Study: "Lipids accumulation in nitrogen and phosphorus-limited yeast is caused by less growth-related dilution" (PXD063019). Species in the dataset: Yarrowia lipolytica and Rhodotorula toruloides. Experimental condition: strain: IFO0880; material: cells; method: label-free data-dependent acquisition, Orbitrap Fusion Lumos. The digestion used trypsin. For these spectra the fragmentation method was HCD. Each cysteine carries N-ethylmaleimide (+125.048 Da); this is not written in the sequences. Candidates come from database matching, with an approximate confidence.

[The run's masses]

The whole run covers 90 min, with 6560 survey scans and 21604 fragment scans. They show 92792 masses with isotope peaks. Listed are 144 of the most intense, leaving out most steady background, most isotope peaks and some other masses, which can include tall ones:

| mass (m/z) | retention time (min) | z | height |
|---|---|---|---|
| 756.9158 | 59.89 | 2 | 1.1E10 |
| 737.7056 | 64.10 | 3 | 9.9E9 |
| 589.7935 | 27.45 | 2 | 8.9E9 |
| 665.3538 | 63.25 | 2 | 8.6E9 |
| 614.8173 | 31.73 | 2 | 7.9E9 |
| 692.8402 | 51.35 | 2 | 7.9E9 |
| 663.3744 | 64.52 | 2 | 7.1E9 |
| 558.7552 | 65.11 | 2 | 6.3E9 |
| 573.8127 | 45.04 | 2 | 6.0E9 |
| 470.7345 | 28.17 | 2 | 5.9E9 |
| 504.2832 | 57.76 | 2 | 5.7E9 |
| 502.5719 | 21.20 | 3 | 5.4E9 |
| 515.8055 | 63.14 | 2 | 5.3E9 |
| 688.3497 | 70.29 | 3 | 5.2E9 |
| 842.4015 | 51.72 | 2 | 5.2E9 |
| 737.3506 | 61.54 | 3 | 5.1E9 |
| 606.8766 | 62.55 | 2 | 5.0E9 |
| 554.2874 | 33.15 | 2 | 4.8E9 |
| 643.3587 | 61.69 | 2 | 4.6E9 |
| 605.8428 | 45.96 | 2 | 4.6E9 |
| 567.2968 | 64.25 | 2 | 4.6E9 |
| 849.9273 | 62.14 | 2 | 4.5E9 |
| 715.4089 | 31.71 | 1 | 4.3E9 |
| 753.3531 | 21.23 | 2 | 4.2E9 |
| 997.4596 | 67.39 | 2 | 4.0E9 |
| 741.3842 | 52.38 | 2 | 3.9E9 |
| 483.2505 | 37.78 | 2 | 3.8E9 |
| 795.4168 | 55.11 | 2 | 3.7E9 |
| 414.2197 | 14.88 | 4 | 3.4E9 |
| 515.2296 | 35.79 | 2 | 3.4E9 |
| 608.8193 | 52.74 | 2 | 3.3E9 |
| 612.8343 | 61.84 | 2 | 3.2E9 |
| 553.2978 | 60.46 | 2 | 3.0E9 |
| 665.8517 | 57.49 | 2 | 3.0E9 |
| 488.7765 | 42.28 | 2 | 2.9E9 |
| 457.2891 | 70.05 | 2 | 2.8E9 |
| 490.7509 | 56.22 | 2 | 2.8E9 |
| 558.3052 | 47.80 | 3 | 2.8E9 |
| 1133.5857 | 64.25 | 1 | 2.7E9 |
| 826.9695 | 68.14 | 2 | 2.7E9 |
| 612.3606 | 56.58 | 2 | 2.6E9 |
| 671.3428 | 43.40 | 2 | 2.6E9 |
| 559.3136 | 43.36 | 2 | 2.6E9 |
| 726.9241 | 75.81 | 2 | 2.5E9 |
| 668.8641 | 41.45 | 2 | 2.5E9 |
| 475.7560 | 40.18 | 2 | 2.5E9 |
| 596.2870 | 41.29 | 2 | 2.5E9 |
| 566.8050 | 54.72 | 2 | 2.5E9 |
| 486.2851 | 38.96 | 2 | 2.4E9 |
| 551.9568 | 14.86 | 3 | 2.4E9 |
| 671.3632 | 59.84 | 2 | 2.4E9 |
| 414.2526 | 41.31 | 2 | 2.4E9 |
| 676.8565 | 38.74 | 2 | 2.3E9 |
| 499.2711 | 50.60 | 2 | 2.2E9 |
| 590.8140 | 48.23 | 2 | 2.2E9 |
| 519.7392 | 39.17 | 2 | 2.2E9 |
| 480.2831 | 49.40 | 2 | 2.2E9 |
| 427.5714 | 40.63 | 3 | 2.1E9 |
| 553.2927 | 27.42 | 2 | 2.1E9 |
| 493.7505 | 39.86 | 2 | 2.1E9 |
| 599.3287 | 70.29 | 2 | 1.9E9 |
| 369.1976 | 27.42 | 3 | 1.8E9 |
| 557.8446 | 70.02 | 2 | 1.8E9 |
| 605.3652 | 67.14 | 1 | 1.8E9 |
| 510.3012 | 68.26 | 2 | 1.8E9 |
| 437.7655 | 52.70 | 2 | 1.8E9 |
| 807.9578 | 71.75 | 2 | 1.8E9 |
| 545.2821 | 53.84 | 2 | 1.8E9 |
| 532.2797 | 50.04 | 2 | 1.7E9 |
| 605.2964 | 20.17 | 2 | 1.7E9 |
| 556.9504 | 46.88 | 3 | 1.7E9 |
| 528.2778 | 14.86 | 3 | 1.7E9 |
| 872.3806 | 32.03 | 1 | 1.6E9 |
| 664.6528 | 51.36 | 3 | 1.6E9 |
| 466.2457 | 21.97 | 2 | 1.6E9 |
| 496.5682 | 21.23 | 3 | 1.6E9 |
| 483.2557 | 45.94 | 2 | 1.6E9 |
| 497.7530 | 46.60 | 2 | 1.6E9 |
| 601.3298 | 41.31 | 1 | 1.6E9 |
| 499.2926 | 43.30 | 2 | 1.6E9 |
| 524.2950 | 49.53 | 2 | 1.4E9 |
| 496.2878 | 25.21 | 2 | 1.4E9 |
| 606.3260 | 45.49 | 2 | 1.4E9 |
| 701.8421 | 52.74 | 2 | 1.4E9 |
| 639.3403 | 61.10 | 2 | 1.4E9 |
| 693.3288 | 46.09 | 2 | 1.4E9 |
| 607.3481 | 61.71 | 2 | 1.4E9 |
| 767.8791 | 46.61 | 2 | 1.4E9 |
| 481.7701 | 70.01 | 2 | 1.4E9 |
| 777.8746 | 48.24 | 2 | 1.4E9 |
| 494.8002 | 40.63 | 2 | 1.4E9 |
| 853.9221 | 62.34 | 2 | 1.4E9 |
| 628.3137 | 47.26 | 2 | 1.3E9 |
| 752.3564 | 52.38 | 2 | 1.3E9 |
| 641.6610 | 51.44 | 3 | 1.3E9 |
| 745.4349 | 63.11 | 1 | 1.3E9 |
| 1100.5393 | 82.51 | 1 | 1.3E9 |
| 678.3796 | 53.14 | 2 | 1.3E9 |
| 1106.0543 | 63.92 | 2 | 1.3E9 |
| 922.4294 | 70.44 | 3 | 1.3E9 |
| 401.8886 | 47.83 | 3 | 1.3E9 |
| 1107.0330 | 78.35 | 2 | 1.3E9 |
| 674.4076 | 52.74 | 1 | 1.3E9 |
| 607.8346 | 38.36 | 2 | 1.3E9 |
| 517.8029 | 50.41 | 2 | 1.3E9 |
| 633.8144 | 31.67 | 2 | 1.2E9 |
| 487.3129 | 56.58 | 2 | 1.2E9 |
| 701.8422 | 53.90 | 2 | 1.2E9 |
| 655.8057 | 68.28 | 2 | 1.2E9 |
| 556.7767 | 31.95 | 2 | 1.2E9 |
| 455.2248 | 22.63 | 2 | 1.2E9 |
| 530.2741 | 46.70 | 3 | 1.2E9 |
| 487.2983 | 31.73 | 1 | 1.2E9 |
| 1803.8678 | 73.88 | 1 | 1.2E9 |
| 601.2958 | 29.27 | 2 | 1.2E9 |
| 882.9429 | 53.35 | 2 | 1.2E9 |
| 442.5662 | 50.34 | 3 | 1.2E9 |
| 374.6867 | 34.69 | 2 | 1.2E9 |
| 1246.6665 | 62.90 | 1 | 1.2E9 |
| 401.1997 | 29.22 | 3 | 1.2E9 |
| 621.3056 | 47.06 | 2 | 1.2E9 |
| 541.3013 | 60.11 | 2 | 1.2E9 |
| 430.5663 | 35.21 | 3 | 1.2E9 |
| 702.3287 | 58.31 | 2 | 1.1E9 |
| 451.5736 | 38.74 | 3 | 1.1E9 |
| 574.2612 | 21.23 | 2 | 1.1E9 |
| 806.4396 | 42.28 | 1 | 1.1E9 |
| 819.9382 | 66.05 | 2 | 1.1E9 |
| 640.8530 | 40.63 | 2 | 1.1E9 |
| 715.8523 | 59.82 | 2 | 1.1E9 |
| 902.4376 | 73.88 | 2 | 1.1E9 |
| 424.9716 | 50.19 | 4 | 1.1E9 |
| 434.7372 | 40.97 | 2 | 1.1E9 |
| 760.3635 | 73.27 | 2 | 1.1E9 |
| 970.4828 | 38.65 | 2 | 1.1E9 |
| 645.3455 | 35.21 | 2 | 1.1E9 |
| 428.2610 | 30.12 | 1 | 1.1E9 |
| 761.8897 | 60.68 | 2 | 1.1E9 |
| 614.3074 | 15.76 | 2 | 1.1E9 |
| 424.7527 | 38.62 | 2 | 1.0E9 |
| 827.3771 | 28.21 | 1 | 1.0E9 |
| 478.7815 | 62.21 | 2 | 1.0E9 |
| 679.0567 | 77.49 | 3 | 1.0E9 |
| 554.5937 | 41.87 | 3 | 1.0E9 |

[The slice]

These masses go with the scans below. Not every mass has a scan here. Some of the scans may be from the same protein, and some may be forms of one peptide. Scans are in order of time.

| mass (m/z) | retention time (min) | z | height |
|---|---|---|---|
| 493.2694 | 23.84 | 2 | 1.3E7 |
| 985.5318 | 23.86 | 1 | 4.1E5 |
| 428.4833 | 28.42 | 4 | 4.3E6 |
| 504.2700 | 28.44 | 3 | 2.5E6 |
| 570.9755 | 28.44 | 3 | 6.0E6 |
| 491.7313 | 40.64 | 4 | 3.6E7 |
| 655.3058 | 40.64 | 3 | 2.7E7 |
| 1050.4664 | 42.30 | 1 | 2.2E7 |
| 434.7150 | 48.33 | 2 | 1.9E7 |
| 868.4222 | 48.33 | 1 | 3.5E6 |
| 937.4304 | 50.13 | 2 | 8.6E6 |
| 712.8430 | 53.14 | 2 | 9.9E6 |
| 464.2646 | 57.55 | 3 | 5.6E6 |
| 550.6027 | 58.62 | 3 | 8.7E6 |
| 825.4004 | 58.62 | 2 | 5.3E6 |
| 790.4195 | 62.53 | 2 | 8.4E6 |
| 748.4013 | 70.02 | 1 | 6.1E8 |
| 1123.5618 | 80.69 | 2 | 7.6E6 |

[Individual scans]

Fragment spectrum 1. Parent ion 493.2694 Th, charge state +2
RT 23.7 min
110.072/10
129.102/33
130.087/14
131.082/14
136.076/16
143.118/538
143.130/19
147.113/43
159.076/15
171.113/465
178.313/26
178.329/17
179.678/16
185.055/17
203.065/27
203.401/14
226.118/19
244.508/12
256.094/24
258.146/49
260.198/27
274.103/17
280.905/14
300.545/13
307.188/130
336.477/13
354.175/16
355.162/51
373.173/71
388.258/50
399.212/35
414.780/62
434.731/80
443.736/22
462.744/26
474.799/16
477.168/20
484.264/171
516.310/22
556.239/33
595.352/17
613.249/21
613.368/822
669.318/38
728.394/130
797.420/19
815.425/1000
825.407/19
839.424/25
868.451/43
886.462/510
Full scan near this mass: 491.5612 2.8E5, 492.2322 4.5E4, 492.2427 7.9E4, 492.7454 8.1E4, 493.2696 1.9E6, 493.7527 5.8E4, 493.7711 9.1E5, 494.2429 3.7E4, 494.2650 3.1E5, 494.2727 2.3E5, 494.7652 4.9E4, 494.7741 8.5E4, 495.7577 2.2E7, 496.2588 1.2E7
Annotation: y1 = 147.113; y2 = 260.198; y4 = 388.258; y5 = 516.310; y6 = 613.368; y6++ = 307.188; y7 = 728.394; y8 = 815.425; y9 = 886.462; y9++ = 443.736; b2 = 171.113; b3 = 258.146; b4 = 373.173; b9 = 839.424; y1-H2O = 129.102; y1-NH3 = 130.087; y8-H2O = 797.420; y8-H2O++ = 399.212; y9-H2O = 868.451; y9-H2O++ = 434.731; b4-H2O = 355.162; a2 = 143.118; prec-H2O++ = 484.264; internal AS-CO = 131.082; internal AS = 159.076; internal SD-H2O = 185.055; internal SD = 203.065; internal PQ = 226.118; internal ASD-H2O = 256.094; internal ASD = 274.103; internal PQGA = 354.175
Possible sequences:
1. VASDPQGALK [99%]
From: Proteophosphoglycan 5 (AAT19DRAFT_15397, A0A2T0A750)

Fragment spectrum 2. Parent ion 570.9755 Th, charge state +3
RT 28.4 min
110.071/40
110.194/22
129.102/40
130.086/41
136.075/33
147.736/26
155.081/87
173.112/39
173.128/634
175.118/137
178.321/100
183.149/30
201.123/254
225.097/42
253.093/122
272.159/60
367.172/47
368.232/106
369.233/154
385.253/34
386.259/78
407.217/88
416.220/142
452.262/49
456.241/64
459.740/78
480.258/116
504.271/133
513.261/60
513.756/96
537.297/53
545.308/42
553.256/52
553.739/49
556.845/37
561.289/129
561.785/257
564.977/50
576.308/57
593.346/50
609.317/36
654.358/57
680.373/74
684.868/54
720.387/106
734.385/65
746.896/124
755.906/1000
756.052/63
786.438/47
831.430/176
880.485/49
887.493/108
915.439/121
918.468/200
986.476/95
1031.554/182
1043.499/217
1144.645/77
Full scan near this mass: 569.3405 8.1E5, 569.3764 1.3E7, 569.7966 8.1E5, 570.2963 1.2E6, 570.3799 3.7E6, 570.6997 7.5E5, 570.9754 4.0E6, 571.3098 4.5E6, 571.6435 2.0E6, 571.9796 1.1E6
Annotation: y5 = 576.308; y7 = 734.385; y8 = 831.430; y8++ = 416.220; y9 = 918.468; y9++ = 459.740; y10 = 1031.554; y11 = 1144.645; y13++ = 684.868; y14++ = 720.387; y15++ = 755.906; y15+++ = 504.271; y16+++ = 537.297; b2 = 201.123; b3 = 272.159; b7 = 680.373; b9 = 880.485; y1-H2O = 129.102; y1-NH3 = 130.086; y8-H2O++ = 407.217; y15-H2O++ = 746.896; a2 = 173.128; prec-H2O+++ = 564.977; internal PG = 155.081; internal SH = 225.097; internal AASH = 367.172; Imm-H = 110.071
Possible sequences:
1. TVAASHLISPGTGSERK [99%]
From: FGENESH: predicted gene_2.592 protein (FGENESH: predicted gene_2.592, A0A0K3CA84)

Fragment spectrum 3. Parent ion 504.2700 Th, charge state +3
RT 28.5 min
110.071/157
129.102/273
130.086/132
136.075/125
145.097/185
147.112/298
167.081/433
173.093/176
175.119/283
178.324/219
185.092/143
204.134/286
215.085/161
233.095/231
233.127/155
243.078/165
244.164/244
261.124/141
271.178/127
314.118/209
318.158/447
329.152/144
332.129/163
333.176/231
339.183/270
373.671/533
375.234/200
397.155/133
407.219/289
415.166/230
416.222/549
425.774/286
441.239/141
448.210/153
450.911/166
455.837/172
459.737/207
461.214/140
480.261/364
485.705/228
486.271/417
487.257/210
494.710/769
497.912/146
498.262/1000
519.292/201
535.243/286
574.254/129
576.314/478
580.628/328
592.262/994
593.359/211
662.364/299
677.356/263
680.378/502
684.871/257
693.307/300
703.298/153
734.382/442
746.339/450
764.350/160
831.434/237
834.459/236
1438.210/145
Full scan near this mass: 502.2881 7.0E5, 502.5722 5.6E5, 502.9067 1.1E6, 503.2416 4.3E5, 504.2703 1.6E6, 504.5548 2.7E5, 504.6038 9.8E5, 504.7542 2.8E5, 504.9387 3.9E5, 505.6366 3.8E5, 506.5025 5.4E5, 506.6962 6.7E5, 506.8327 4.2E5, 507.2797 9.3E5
Against scan 2, this peptide measures about 200.12 Da lighter. The two peak together, so the shorter may have broken off the longer in the ion source. Shared peaks include that scan's y5, y7, y8, y8++, y9++ and y13++. Moved by the same mass: that scan's b7 to 480.261 (b5 here), b9 to 680.378 (b7 here).
Annotation: y1 = 147.112; y4 = 519.292; y5 = 576.314; y6 = 677.356; y6++ = 339.183; y7 = 734.382; y8 = 831.434; y8++ = 416.222; y9++ = 459.737; y13++ = 684.871; b5 = 480.261; b7 = 680.378; b9 = 834.459; y1-H2O = 129.102; y1-NH3 = 130.086; y8-H2O++ = 407.219; b7-H2O = 662.364; prec-H2O+++ = 498.262; Imm-H = 110.071
Possible sequences:
1. AASHLISPGTGSERK [99%]
From: FGENESH: predicted gene_2.592 protein (FGENESH: predicted gene_2.592, A0A0K3CA84)

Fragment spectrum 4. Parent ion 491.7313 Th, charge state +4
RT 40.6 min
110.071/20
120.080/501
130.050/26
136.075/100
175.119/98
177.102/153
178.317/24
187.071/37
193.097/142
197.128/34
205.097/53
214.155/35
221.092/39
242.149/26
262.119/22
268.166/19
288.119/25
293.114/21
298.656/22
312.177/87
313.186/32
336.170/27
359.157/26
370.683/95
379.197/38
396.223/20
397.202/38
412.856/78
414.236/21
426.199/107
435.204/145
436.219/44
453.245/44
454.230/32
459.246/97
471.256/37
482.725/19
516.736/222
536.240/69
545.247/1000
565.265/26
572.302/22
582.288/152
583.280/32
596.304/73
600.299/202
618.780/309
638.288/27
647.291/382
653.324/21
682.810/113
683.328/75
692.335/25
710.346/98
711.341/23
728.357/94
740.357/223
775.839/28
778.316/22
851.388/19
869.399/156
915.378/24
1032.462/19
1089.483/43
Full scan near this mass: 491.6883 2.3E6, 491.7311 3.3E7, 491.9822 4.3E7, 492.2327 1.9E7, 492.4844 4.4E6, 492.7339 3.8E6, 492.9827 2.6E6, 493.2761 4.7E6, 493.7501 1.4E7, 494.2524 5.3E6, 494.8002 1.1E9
Annotation: y1 = 175.119; y2 = 312.177; y3 = 459.246; y4 = 596.304; y4++ = 298.656; y6 = 740.357; y6++ = 370.683; y7 = 869.399; y7++ = 435.204; y8 = 1032.462; y8++ = 516.736; y9 = 1089.483; y9++ = 545.247; y10++ = 618.780; y10+++ = 412.856; y11++ = 647.291; y12++ = 682.810; y14++ = 775.839; b2 = 242.149; b3 = 313.186; b4 = 414.236; b5 = 471.256; b6 = 600.299; b8 = 728.357; y7-H2O = 851.388; y7-H2O++ = 426.199; y9-H2O++ = 536.240; y11-H2O++ = 638.288; b4-H2O = 396.223; b5-H2O = 453.245; b5-NH3 = 454.230; b6-H2O = 582.288; b7-H2O = 653.324; b8-H2O = 710.346; a2 = 214.155; a6 = 572.302; internal GF-CO = 177.102; internal GE = 187.071; internal GY-CO = 193.097; internal GF = 205.097; internal GY = 221.092; internal GFG = 262.119; internal TGE = 288.119; internal YE = 293.114; internal ATGE = 359.157; Imm-H = 110.071; Imm-F = 120.080; Imm-Y = 136.075
Possible sequences:
1. QLATGEAGFGYEGSHFHR [99%]
From: Peptidyl-prolyl cis-trans isomerase (FGENESH: predicted gene_1.394, A0A0K3C6R4)

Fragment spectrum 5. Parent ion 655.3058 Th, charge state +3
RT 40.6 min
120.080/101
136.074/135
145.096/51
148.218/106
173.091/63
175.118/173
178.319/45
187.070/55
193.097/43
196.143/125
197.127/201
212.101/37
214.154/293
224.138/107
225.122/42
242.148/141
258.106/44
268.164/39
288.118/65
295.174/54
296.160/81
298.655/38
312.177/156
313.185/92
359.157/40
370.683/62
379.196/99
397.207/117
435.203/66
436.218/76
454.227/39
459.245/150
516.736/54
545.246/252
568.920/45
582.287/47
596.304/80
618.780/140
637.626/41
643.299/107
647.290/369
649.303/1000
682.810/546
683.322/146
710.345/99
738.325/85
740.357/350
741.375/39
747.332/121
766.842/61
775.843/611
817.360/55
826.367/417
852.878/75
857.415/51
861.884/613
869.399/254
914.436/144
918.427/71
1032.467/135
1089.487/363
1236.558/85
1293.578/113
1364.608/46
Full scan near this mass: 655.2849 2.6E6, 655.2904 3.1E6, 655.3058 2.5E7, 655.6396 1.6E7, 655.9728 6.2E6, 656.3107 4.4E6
The same neutral mass as scan 4, in a different charge state and at about the same time. Shared peaks include that scan's y8, y8++, y9, y9++, y10++, y11++, y12++ and y14++.
Annotation: y1 = 175.118; y2 = 312.177; y3 = 459.245; y4 = 596.304; y4++ = 298.655; y6 = 740.357; y6++ = 370.683; y7 = 869.399; y7++ = 435.203; y8 = 1032.467; y8++ = 516.736; y9 = 1089.487; y9++ = 545.246; y10 = 1236.558; y10++ = 618.780; y11 = 1293.578; y11++ = 647.290; y12 = 1364.608; y12++ = 682.810; y13++ = 747.332; y14++ = 775.843; y15++ = 826.367; y16++ = 861.884; y17++ = 918.427; b2 = 242.148; b3 = 313.185; y13-H2O++ = 738.325; y14-H2O++ = 766.842; y15-H2O++ = 817.360; y16-H2O++ = 852.878; b2-H2O = 224.138; b2-NH3 = 225.122; b3-H2O = 295.174; b3-NH3 = 296.160; b4-NH3 = 397.207; b5-NH3 = 454.227; b6-H2O = 582.287; b8-H2O = 710.345; b9-H2O = 857.415; b10-H2O = 914.436; a2 = 214.154; prec-H2O+++ = 649.303; internal AT-CO = 145.096; internal AT = 173.091; internal GE = 187.070; internal GEA = 258.106; internal TGE = 288.118; internal ATGE = 359.157; Imm-F = 120.080; Imm-Y = 136.074
Possible sequences:
1. QLATGEAGFGYEGSHFHR [99%]
From: Peptidyl-prolyl cis-trans isomerase (FGENESH: predicted gene_1.394, A0A0K3C6R4)

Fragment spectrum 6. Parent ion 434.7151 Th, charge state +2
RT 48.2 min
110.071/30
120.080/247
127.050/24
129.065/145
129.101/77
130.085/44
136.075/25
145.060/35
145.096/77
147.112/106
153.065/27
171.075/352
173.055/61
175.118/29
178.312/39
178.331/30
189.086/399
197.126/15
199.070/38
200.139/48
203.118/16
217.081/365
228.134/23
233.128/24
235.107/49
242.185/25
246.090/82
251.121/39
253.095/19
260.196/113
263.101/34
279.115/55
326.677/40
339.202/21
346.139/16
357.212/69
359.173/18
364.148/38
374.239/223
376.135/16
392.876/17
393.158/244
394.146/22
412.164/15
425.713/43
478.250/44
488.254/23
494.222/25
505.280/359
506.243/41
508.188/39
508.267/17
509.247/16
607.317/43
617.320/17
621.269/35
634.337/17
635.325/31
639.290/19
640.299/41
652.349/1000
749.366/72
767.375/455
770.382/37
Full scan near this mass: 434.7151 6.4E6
Annotation: y1 = 147.112; y2 = 260.196; y3 = 374.239; y4 = 505.280; y5 = 652.349; y5++ = 326.677; y6 = 767.375; b2 = 217.081; b3 = 364.148; y1-H2O = 129.101; y1-NH3 = 130.085; y2-H2O = 242.185; y3-NH3 = 357.212; y4-NH3 = 488.254; y5-NH3 = 635.325; y6-H2O = 749.366; b2-H2O = 199.070; b3-H2O = 346.139; a2 = 189.086; prec-H2O++ = 425.713; internal NL-CO = 200.139; internal NL = 228.134; internal DF-CO = 235.107; internal MN = 246.090; internal FM-CO = 251.121; internal DF = 263.101; internal FM = 279.115; internal MNL = 359.173; internal FMN = 393.158; internal DFM = 394.146; internal FMNL = 506.243; internal DFMN = 508.188; Imm-F = 120.080
Possible sequences:
1. TDFMNLK [99%]
From: RHTO0S21e01068g1_1 (RHTO0S_21e01068g, A0A061BLP9)

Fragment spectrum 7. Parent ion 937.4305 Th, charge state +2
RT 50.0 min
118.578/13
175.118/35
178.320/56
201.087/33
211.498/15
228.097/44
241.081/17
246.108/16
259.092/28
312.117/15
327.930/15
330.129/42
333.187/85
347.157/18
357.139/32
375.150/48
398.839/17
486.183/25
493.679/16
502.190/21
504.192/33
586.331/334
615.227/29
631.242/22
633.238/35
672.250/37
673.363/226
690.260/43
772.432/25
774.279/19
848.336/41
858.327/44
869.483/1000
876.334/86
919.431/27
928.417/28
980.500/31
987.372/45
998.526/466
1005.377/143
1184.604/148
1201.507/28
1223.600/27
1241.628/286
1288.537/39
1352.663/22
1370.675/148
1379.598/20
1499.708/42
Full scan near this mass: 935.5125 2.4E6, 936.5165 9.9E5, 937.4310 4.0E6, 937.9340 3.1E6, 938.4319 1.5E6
Annotation: y1 = 175.118; y3 = 333.187; y6 = 586.331; y7 = 673.363; y8 = 772.432; y9 = 869.483; y10 = 998.526; y11 = 1184.604; y12 = 1241.628; y13 = 1370.675; y14 = 1499.708; b3 = 246.108; b4 = 375.150; b5 = 504.192; b6 = 633.238; b7 = 690.260; b8 = 876.334; b9 = 1005.377; b11 = 1201.507; b12 = 1288.537; y13-H2O = 1352.663; b3-H2O = 228.097; b4-H2O = 357.139; b5-H2O = 486.183; b6-H2O = 615.227; b7-H2O = 672.250; b8-H2O = 858.327; b9-H2O = 987.372; a4 = 347.157; a8 = 848.336; prec-H2O++ = 928.417; internal AE = 201.087; internal EE-H2O = 241.081; internal EE = 259.092; internal AEE-H2O = 312.117; internal AEE = 330.129; internal EEGW = 502.190
Possible sequences:
1. SSAEEEGWEPVSPGVSAR [99%]
From: BY PROTMAP: gi|647400760|emb|CDR46505.1| RHTO0S12e05248g1_1 [Rhodosporidium toruloides] (FGENESH: predicted gene_14.49, A0A0K3CNR7)

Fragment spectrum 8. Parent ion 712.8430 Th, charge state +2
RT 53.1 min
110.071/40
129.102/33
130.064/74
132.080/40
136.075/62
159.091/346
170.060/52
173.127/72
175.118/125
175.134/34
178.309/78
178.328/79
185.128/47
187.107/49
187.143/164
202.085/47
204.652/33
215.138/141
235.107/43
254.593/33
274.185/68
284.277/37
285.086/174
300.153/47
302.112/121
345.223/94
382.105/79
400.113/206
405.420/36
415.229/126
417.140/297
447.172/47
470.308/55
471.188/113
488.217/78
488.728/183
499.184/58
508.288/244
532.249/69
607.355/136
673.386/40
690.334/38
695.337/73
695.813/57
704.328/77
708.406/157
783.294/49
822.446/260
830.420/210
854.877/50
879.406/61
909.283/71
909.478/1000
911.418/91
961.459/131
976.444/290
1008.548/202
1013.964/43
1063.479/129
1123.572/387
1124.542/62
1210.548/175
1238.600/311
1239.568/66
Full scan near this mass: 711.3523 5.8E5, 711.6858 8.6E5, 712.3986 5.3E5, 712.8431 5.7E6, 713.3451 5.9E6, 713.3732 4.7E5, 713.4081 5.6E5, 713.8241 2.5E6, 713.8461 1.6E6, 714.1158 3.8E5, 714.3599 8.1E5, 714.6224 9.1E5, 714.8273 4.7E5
Annotation: y1 = 175.118; y2 = 274.185; y3 = 345.223; y4 = 508.288; y5 = 607.355; y6 = 708.406; y7 = 822.446; y8 = 909.478; y9 = 1008.548; y10 = 1123.572; y11 = 1238.600; b2 = 302.112; b3 = 417.140; prec-NH3++ = 704.328; internal VS = 187.107; internal YA = 235.107; Imm-Y = 136.075; Imm-W = 159.091
Possible sequences:
1. WDDVSNTVYAVR [99%]
From: diphthine methyl ester synthase (AAT19DRAFT_16505, A0A2T0A3K4)

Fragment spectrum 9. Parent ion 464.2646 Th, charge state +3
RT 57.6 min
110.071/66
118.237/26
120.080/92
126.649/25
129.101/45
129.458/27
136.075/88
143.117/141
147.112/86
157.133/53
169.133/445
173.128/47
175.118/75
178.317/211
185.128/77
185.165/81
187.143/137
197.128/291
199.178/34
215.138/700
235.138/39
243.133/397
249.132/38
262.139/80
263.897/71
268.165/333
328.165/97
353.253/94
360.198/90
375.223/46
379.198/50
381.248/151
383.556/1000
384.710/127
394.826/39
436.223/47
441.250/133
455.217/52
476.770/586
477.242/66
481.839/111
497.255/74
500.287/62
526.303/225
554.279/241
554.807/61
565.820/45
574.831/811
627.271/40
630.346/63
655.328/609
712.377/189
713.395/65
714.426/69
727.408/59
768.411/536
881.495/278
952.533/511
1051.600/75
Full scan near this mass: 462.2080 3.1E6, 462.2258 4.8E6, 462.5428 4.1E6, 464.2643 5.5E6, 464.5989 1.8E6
Annotation: y1 = 175.118; y3 = 360.198; y4 = 497.255; y4++ = 249.132; y5 = 554.279; y6 = 655.328; y6++ = 328.165; y7 = 768.411; y7++ = 384.710; y8 = 881.495; y8++ = 441.250; y9 = 952.533; y9++ = 476.770; y10 = 1051.600; y10++ = 526.303; y11++ = 574.831; y11+++ = 383.556; b2 = 243.133; y11-H2O++ = 565.820; y12-H2O++ = 630.346; a2 = 215.138; internal AL-CO = 157.133; internal PV-CO = 169.133; internal AL = 185.128; internal PV = 197.128; internal PVA = 268.165; internal PVAL = 381.248; Imm-H = 110.071
Possible sequences:
1. IEPVALLTGHANR [99%]
From: FGENESH: predicted gene_2.592 protein (FGENESH: predicted gene_2.592, A0A0K3CA84)

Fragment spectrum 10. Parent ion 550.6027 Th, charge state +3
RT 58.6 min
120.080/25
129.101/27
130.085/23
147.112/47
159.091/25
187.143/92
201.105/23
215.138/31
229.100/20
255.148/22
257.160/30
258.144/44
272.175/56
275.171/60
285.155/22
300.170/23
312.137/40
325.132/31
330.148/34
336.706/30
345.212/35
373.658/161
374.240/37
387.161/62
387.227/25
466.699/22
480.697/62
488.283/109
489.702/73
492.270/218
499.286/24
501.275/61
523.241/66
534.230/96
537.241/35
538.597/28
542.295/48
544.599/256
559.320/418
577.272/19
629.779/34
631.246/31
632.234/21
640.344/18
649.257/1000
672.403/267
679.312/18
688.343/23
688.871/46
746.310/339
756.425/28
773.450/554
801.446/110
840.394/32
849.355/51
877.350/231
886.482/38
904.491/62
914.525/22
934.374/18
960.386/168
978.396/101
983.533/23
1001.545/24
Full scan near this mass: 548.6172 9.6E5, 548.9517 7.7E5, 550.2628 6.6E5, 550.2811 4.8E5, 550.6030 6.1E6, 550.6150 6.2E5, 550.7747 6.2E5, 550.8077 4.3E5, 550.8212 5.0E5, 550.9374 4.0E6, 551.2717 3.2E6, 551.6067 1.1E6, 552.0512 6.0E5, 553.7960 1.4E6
Annotation: y1 = 147.112; y2 = 275.171; y3 = 374.240; y4 = 488.283; y5 = 559.320; y6 = 672.403; y6++ = 336.706; y7 = 773.450; y7++ = 387.227; y8 = 904.491; y9 = 1001.545; y9++ = 501.275; b3 = 387.161; b4 = 534.230; b5 = 649.257; b5++ = 325.132; b6 = 746.310; b6++ = 373.658; b7 = 877.350; b8 = 978.396; b8++ = 489.702; y1-H2O = 129.101; y1-NH3 = 130.085; y2-H2O = 257.160; y2-NH3 = 258.144; y5-NH3 = 542.295; y7-NH3 = 756.425; y8-H2O = 886.482; y9-H2O = 983.533; y9-H2O++ = 492.270; b5-H2O = 631.246; b5-NH3 = 632.234; b8-H2O = 960.386; b8-H2O++ = 480.697; b9-H2O++ = 537.241; b11-H2O++ = 629.779; b12-H2O++ = 679.312; a7 = 849.355; prec-H2O+++ = 544.599; internal TI-CO = 187.143; internal PM-CO = 201.105; internal TI = 215.138; internal PM = 229.100; internal ANV = 285.155; internal PMT-H2O = 312.137; internal PMT = 330.148; Imm-F = 120.080
Possible sequences:
1. RDDFDPMTIANVQK [99%]
From: Vta1 like-domain containing protein (AAT19DRAFT_14056, A0A2T0AAI8)

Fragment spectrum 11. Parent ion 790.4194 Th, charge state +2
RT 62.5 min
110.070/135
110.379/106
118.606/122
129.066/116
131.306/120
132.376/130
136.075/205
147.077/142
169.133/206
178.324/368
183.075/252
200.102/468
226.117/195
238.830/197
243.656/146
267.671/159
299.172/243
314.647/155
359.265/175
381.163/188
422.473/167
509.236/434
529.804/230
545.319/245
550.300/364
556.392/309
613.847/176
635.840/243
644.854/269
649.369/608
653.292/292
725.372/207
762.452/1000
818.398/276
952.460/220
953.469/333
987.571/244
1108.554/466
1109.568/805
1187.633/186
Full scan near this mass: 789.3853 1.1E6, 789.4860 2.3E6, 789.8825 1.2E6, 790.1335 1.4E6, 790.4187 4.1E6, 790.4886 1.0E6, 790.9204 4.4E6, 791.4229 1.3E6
Annotation: y8 = 818.398; b5 = 550.300; b6 = 649.369; b7 = 762.452; b9 = 987.571; b10++ = 529.804; b11 = 1187.633; b12++ = 644.854; b12-H2O++ = 635.840; Imm-H = 110.070
Possible sequences:
1. VDVHVVIPQAETVSS [99%]
From: Proteophosphoglycan 5 (AAT19DRAFT_15397, A0A2T0A750)

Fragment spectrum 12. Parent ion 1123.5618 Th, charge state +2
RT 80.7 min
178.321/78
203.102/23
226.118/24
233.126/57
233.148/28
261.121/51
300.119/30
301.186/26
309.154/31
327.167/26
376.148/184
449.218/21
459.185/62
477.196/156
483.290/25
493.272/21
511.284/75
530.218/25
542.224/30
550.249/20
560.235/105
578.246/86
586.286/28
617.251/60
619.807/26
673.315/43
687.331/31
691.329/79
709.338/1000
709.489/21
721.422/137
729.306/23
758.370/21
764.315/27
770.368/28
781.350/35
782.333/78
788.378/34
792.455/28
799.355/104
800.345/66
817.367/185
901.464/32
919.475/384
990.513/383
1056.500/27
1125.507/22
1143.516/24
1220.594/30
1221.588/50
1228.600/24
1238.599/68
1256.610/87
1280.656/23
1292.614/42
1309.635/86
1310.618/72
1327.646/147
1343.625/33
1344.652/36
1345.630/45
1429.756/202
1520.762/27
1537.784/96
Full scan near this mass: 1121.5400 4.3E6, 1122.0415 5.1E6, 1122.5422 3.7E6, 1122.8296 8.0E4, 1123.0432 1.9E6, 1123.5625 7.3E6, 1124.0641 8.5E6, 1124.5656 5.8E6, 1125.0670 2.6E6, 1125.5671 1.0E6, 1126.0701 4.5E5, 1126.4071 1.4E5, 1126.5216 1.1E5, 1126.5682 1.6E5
Annotation: y2 = 233.148; y4 = 449.218; y6 = 709.338; y8 = 919.475; y9 = 990.513; y13 = 1429.756; b8 = 817.367; b11 = 1143.516; b12 = 1256.610; b13 = 1327.646; b15 = 1537.784; y6-H2O = 691.329; y8-H2O = 901.464; b7-NH3 = 729.306; b8-H2O = 799.355; b8-NH3 = 800.345; b11-H2O = 1125.507; b12-H2O = 1238.599; b13-H2O = 1309.635; b13-NH3 = 1310.618; b15-NH3 = 1520.762; internal TT = 203.102; internal PQ = 226.118; internal PY-CO = 233.126; internal PY = 261.121; internal PQT-H2O = 309.154; internal PQT = 327.167; internal PYD = 376.148; internal TENN = 459.185; internal PYDT = 477.196; internal PQTLA = 511.284; internal PYDTT = 578.246; internal PIPYD = 586.286; internal PIPYDT = 687.331
Possible sequences:
1. TVSTENNAPQTLAPIPYDTTI [90%]
From: RHTO0S19e02322g1_1 (FGENESH: predicted gene_13.216, A0A061BL35)

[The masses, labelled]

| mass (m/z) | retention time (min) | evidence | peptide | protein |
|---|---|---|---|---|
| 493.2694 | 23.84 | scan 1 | VASDPQGALK | Proteophosphoglycan 5 (A0A2T0A750) |
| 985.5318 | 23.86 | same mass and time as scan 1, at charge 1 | VASDPQGALK | Proteophosphoglycan 5 (A0A2T0A750) |
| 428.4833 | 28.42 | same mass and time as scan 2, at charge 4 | TVAASHLISPGTGSERK | FGENESH: predicted gene_2.592 protein (A0A0K3CA84) |
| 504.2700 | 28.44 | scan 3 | AASHLISPGTGSERK | FGENESH: predicted gene_2.592 protein (A0A0K3CA84) |
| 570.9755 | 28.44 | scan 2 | TVAASHLISPGTGSERK | FGENESH: predicted gene_2.592 protein (A0A0K3CA84) |
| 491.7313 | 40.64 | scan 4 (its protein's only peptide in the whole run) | QLATGEAGFGYEGSHFHR | Peptidyl-prolyl cis-trans isomerase (A0A0K3C6R4) (rests on one peptide) |
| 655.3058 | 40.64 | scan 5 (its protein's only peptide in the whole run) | QLATGEAGFGYEGSHFHR | Peptidyl-prolyl cis-trans isomerase (A0A0K3C6R4) (rests on one peptide) |
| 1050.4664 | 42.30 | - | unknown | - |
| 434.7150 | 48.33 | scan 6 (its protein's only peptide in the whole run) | TDFMNLK | RHTO0S21e01068g1_1 (A0A061BLP9) (rests on one peptide) |
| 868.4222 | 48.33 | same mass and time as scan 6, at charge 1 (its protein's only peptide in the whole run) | TDFMNLK | RHTO0S21e01068g1_1 (A0A061BLP9) (rests on one peptide) |
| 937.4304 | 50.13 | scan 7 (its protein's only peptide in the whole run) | SSAEEEGWEPVSPGVSAR | BY PROTMAP: gi|647400760|emb|CDR46505.1| RHTO0S12e05248g1_1 [Rhodosporidium toruloides] (A0A0K3CNR7) (rests on one peptide) |
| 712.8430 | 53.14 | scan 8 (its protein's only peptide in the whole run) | WDDVSNTVYAVR | diphthine methyl ester synthase (A0A2T0A3K4) (rests on one peptide) |
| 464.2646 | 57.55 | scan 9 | IEPVALLTGHANR | FGENESH: predicted gene_2.592 protein (A0A0K3CA84) |
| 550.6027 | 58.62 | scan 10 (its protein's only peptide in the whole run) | RDDFDPMTIANVQK | Vta1 like-domain containing protein (A0A2T0AAI8) (rests on one peptide) |
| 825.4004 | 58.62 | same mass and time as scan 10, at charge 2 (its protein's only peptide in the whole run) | RDDFDPMTIANVQK | Vta1 like-domain containing protein (A0A2T0AAI8) (rests on one peptide) |
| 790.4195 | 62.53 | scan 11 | VDVHVVIPQAETVSS | Proteophosphoglycan 5 (A0A2T0A750) |
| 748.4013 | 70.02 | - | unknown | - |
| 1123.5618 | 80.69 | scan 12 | TVSTENNAPQTLAPIPYDTTI | RHTO0S19e02322g1_1 (A0A061BL35) |

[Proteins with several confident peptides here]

- Scans 1 and 11: 2 peptides of Proteophosphoglycan 5 (AAT19DRAFT_15397, A0A2T0A750). These scans cover residues 188-197 and 260-274 of its 275 residues.
- Scans 2, 3 and 9: 3 peptides of FGENESH: predicted gene_2.592 protein (FGENESH: predicted gene_2.592, A0A0K3CA84). These scans cover residues 110-126 and 342-354 of its 502 residues.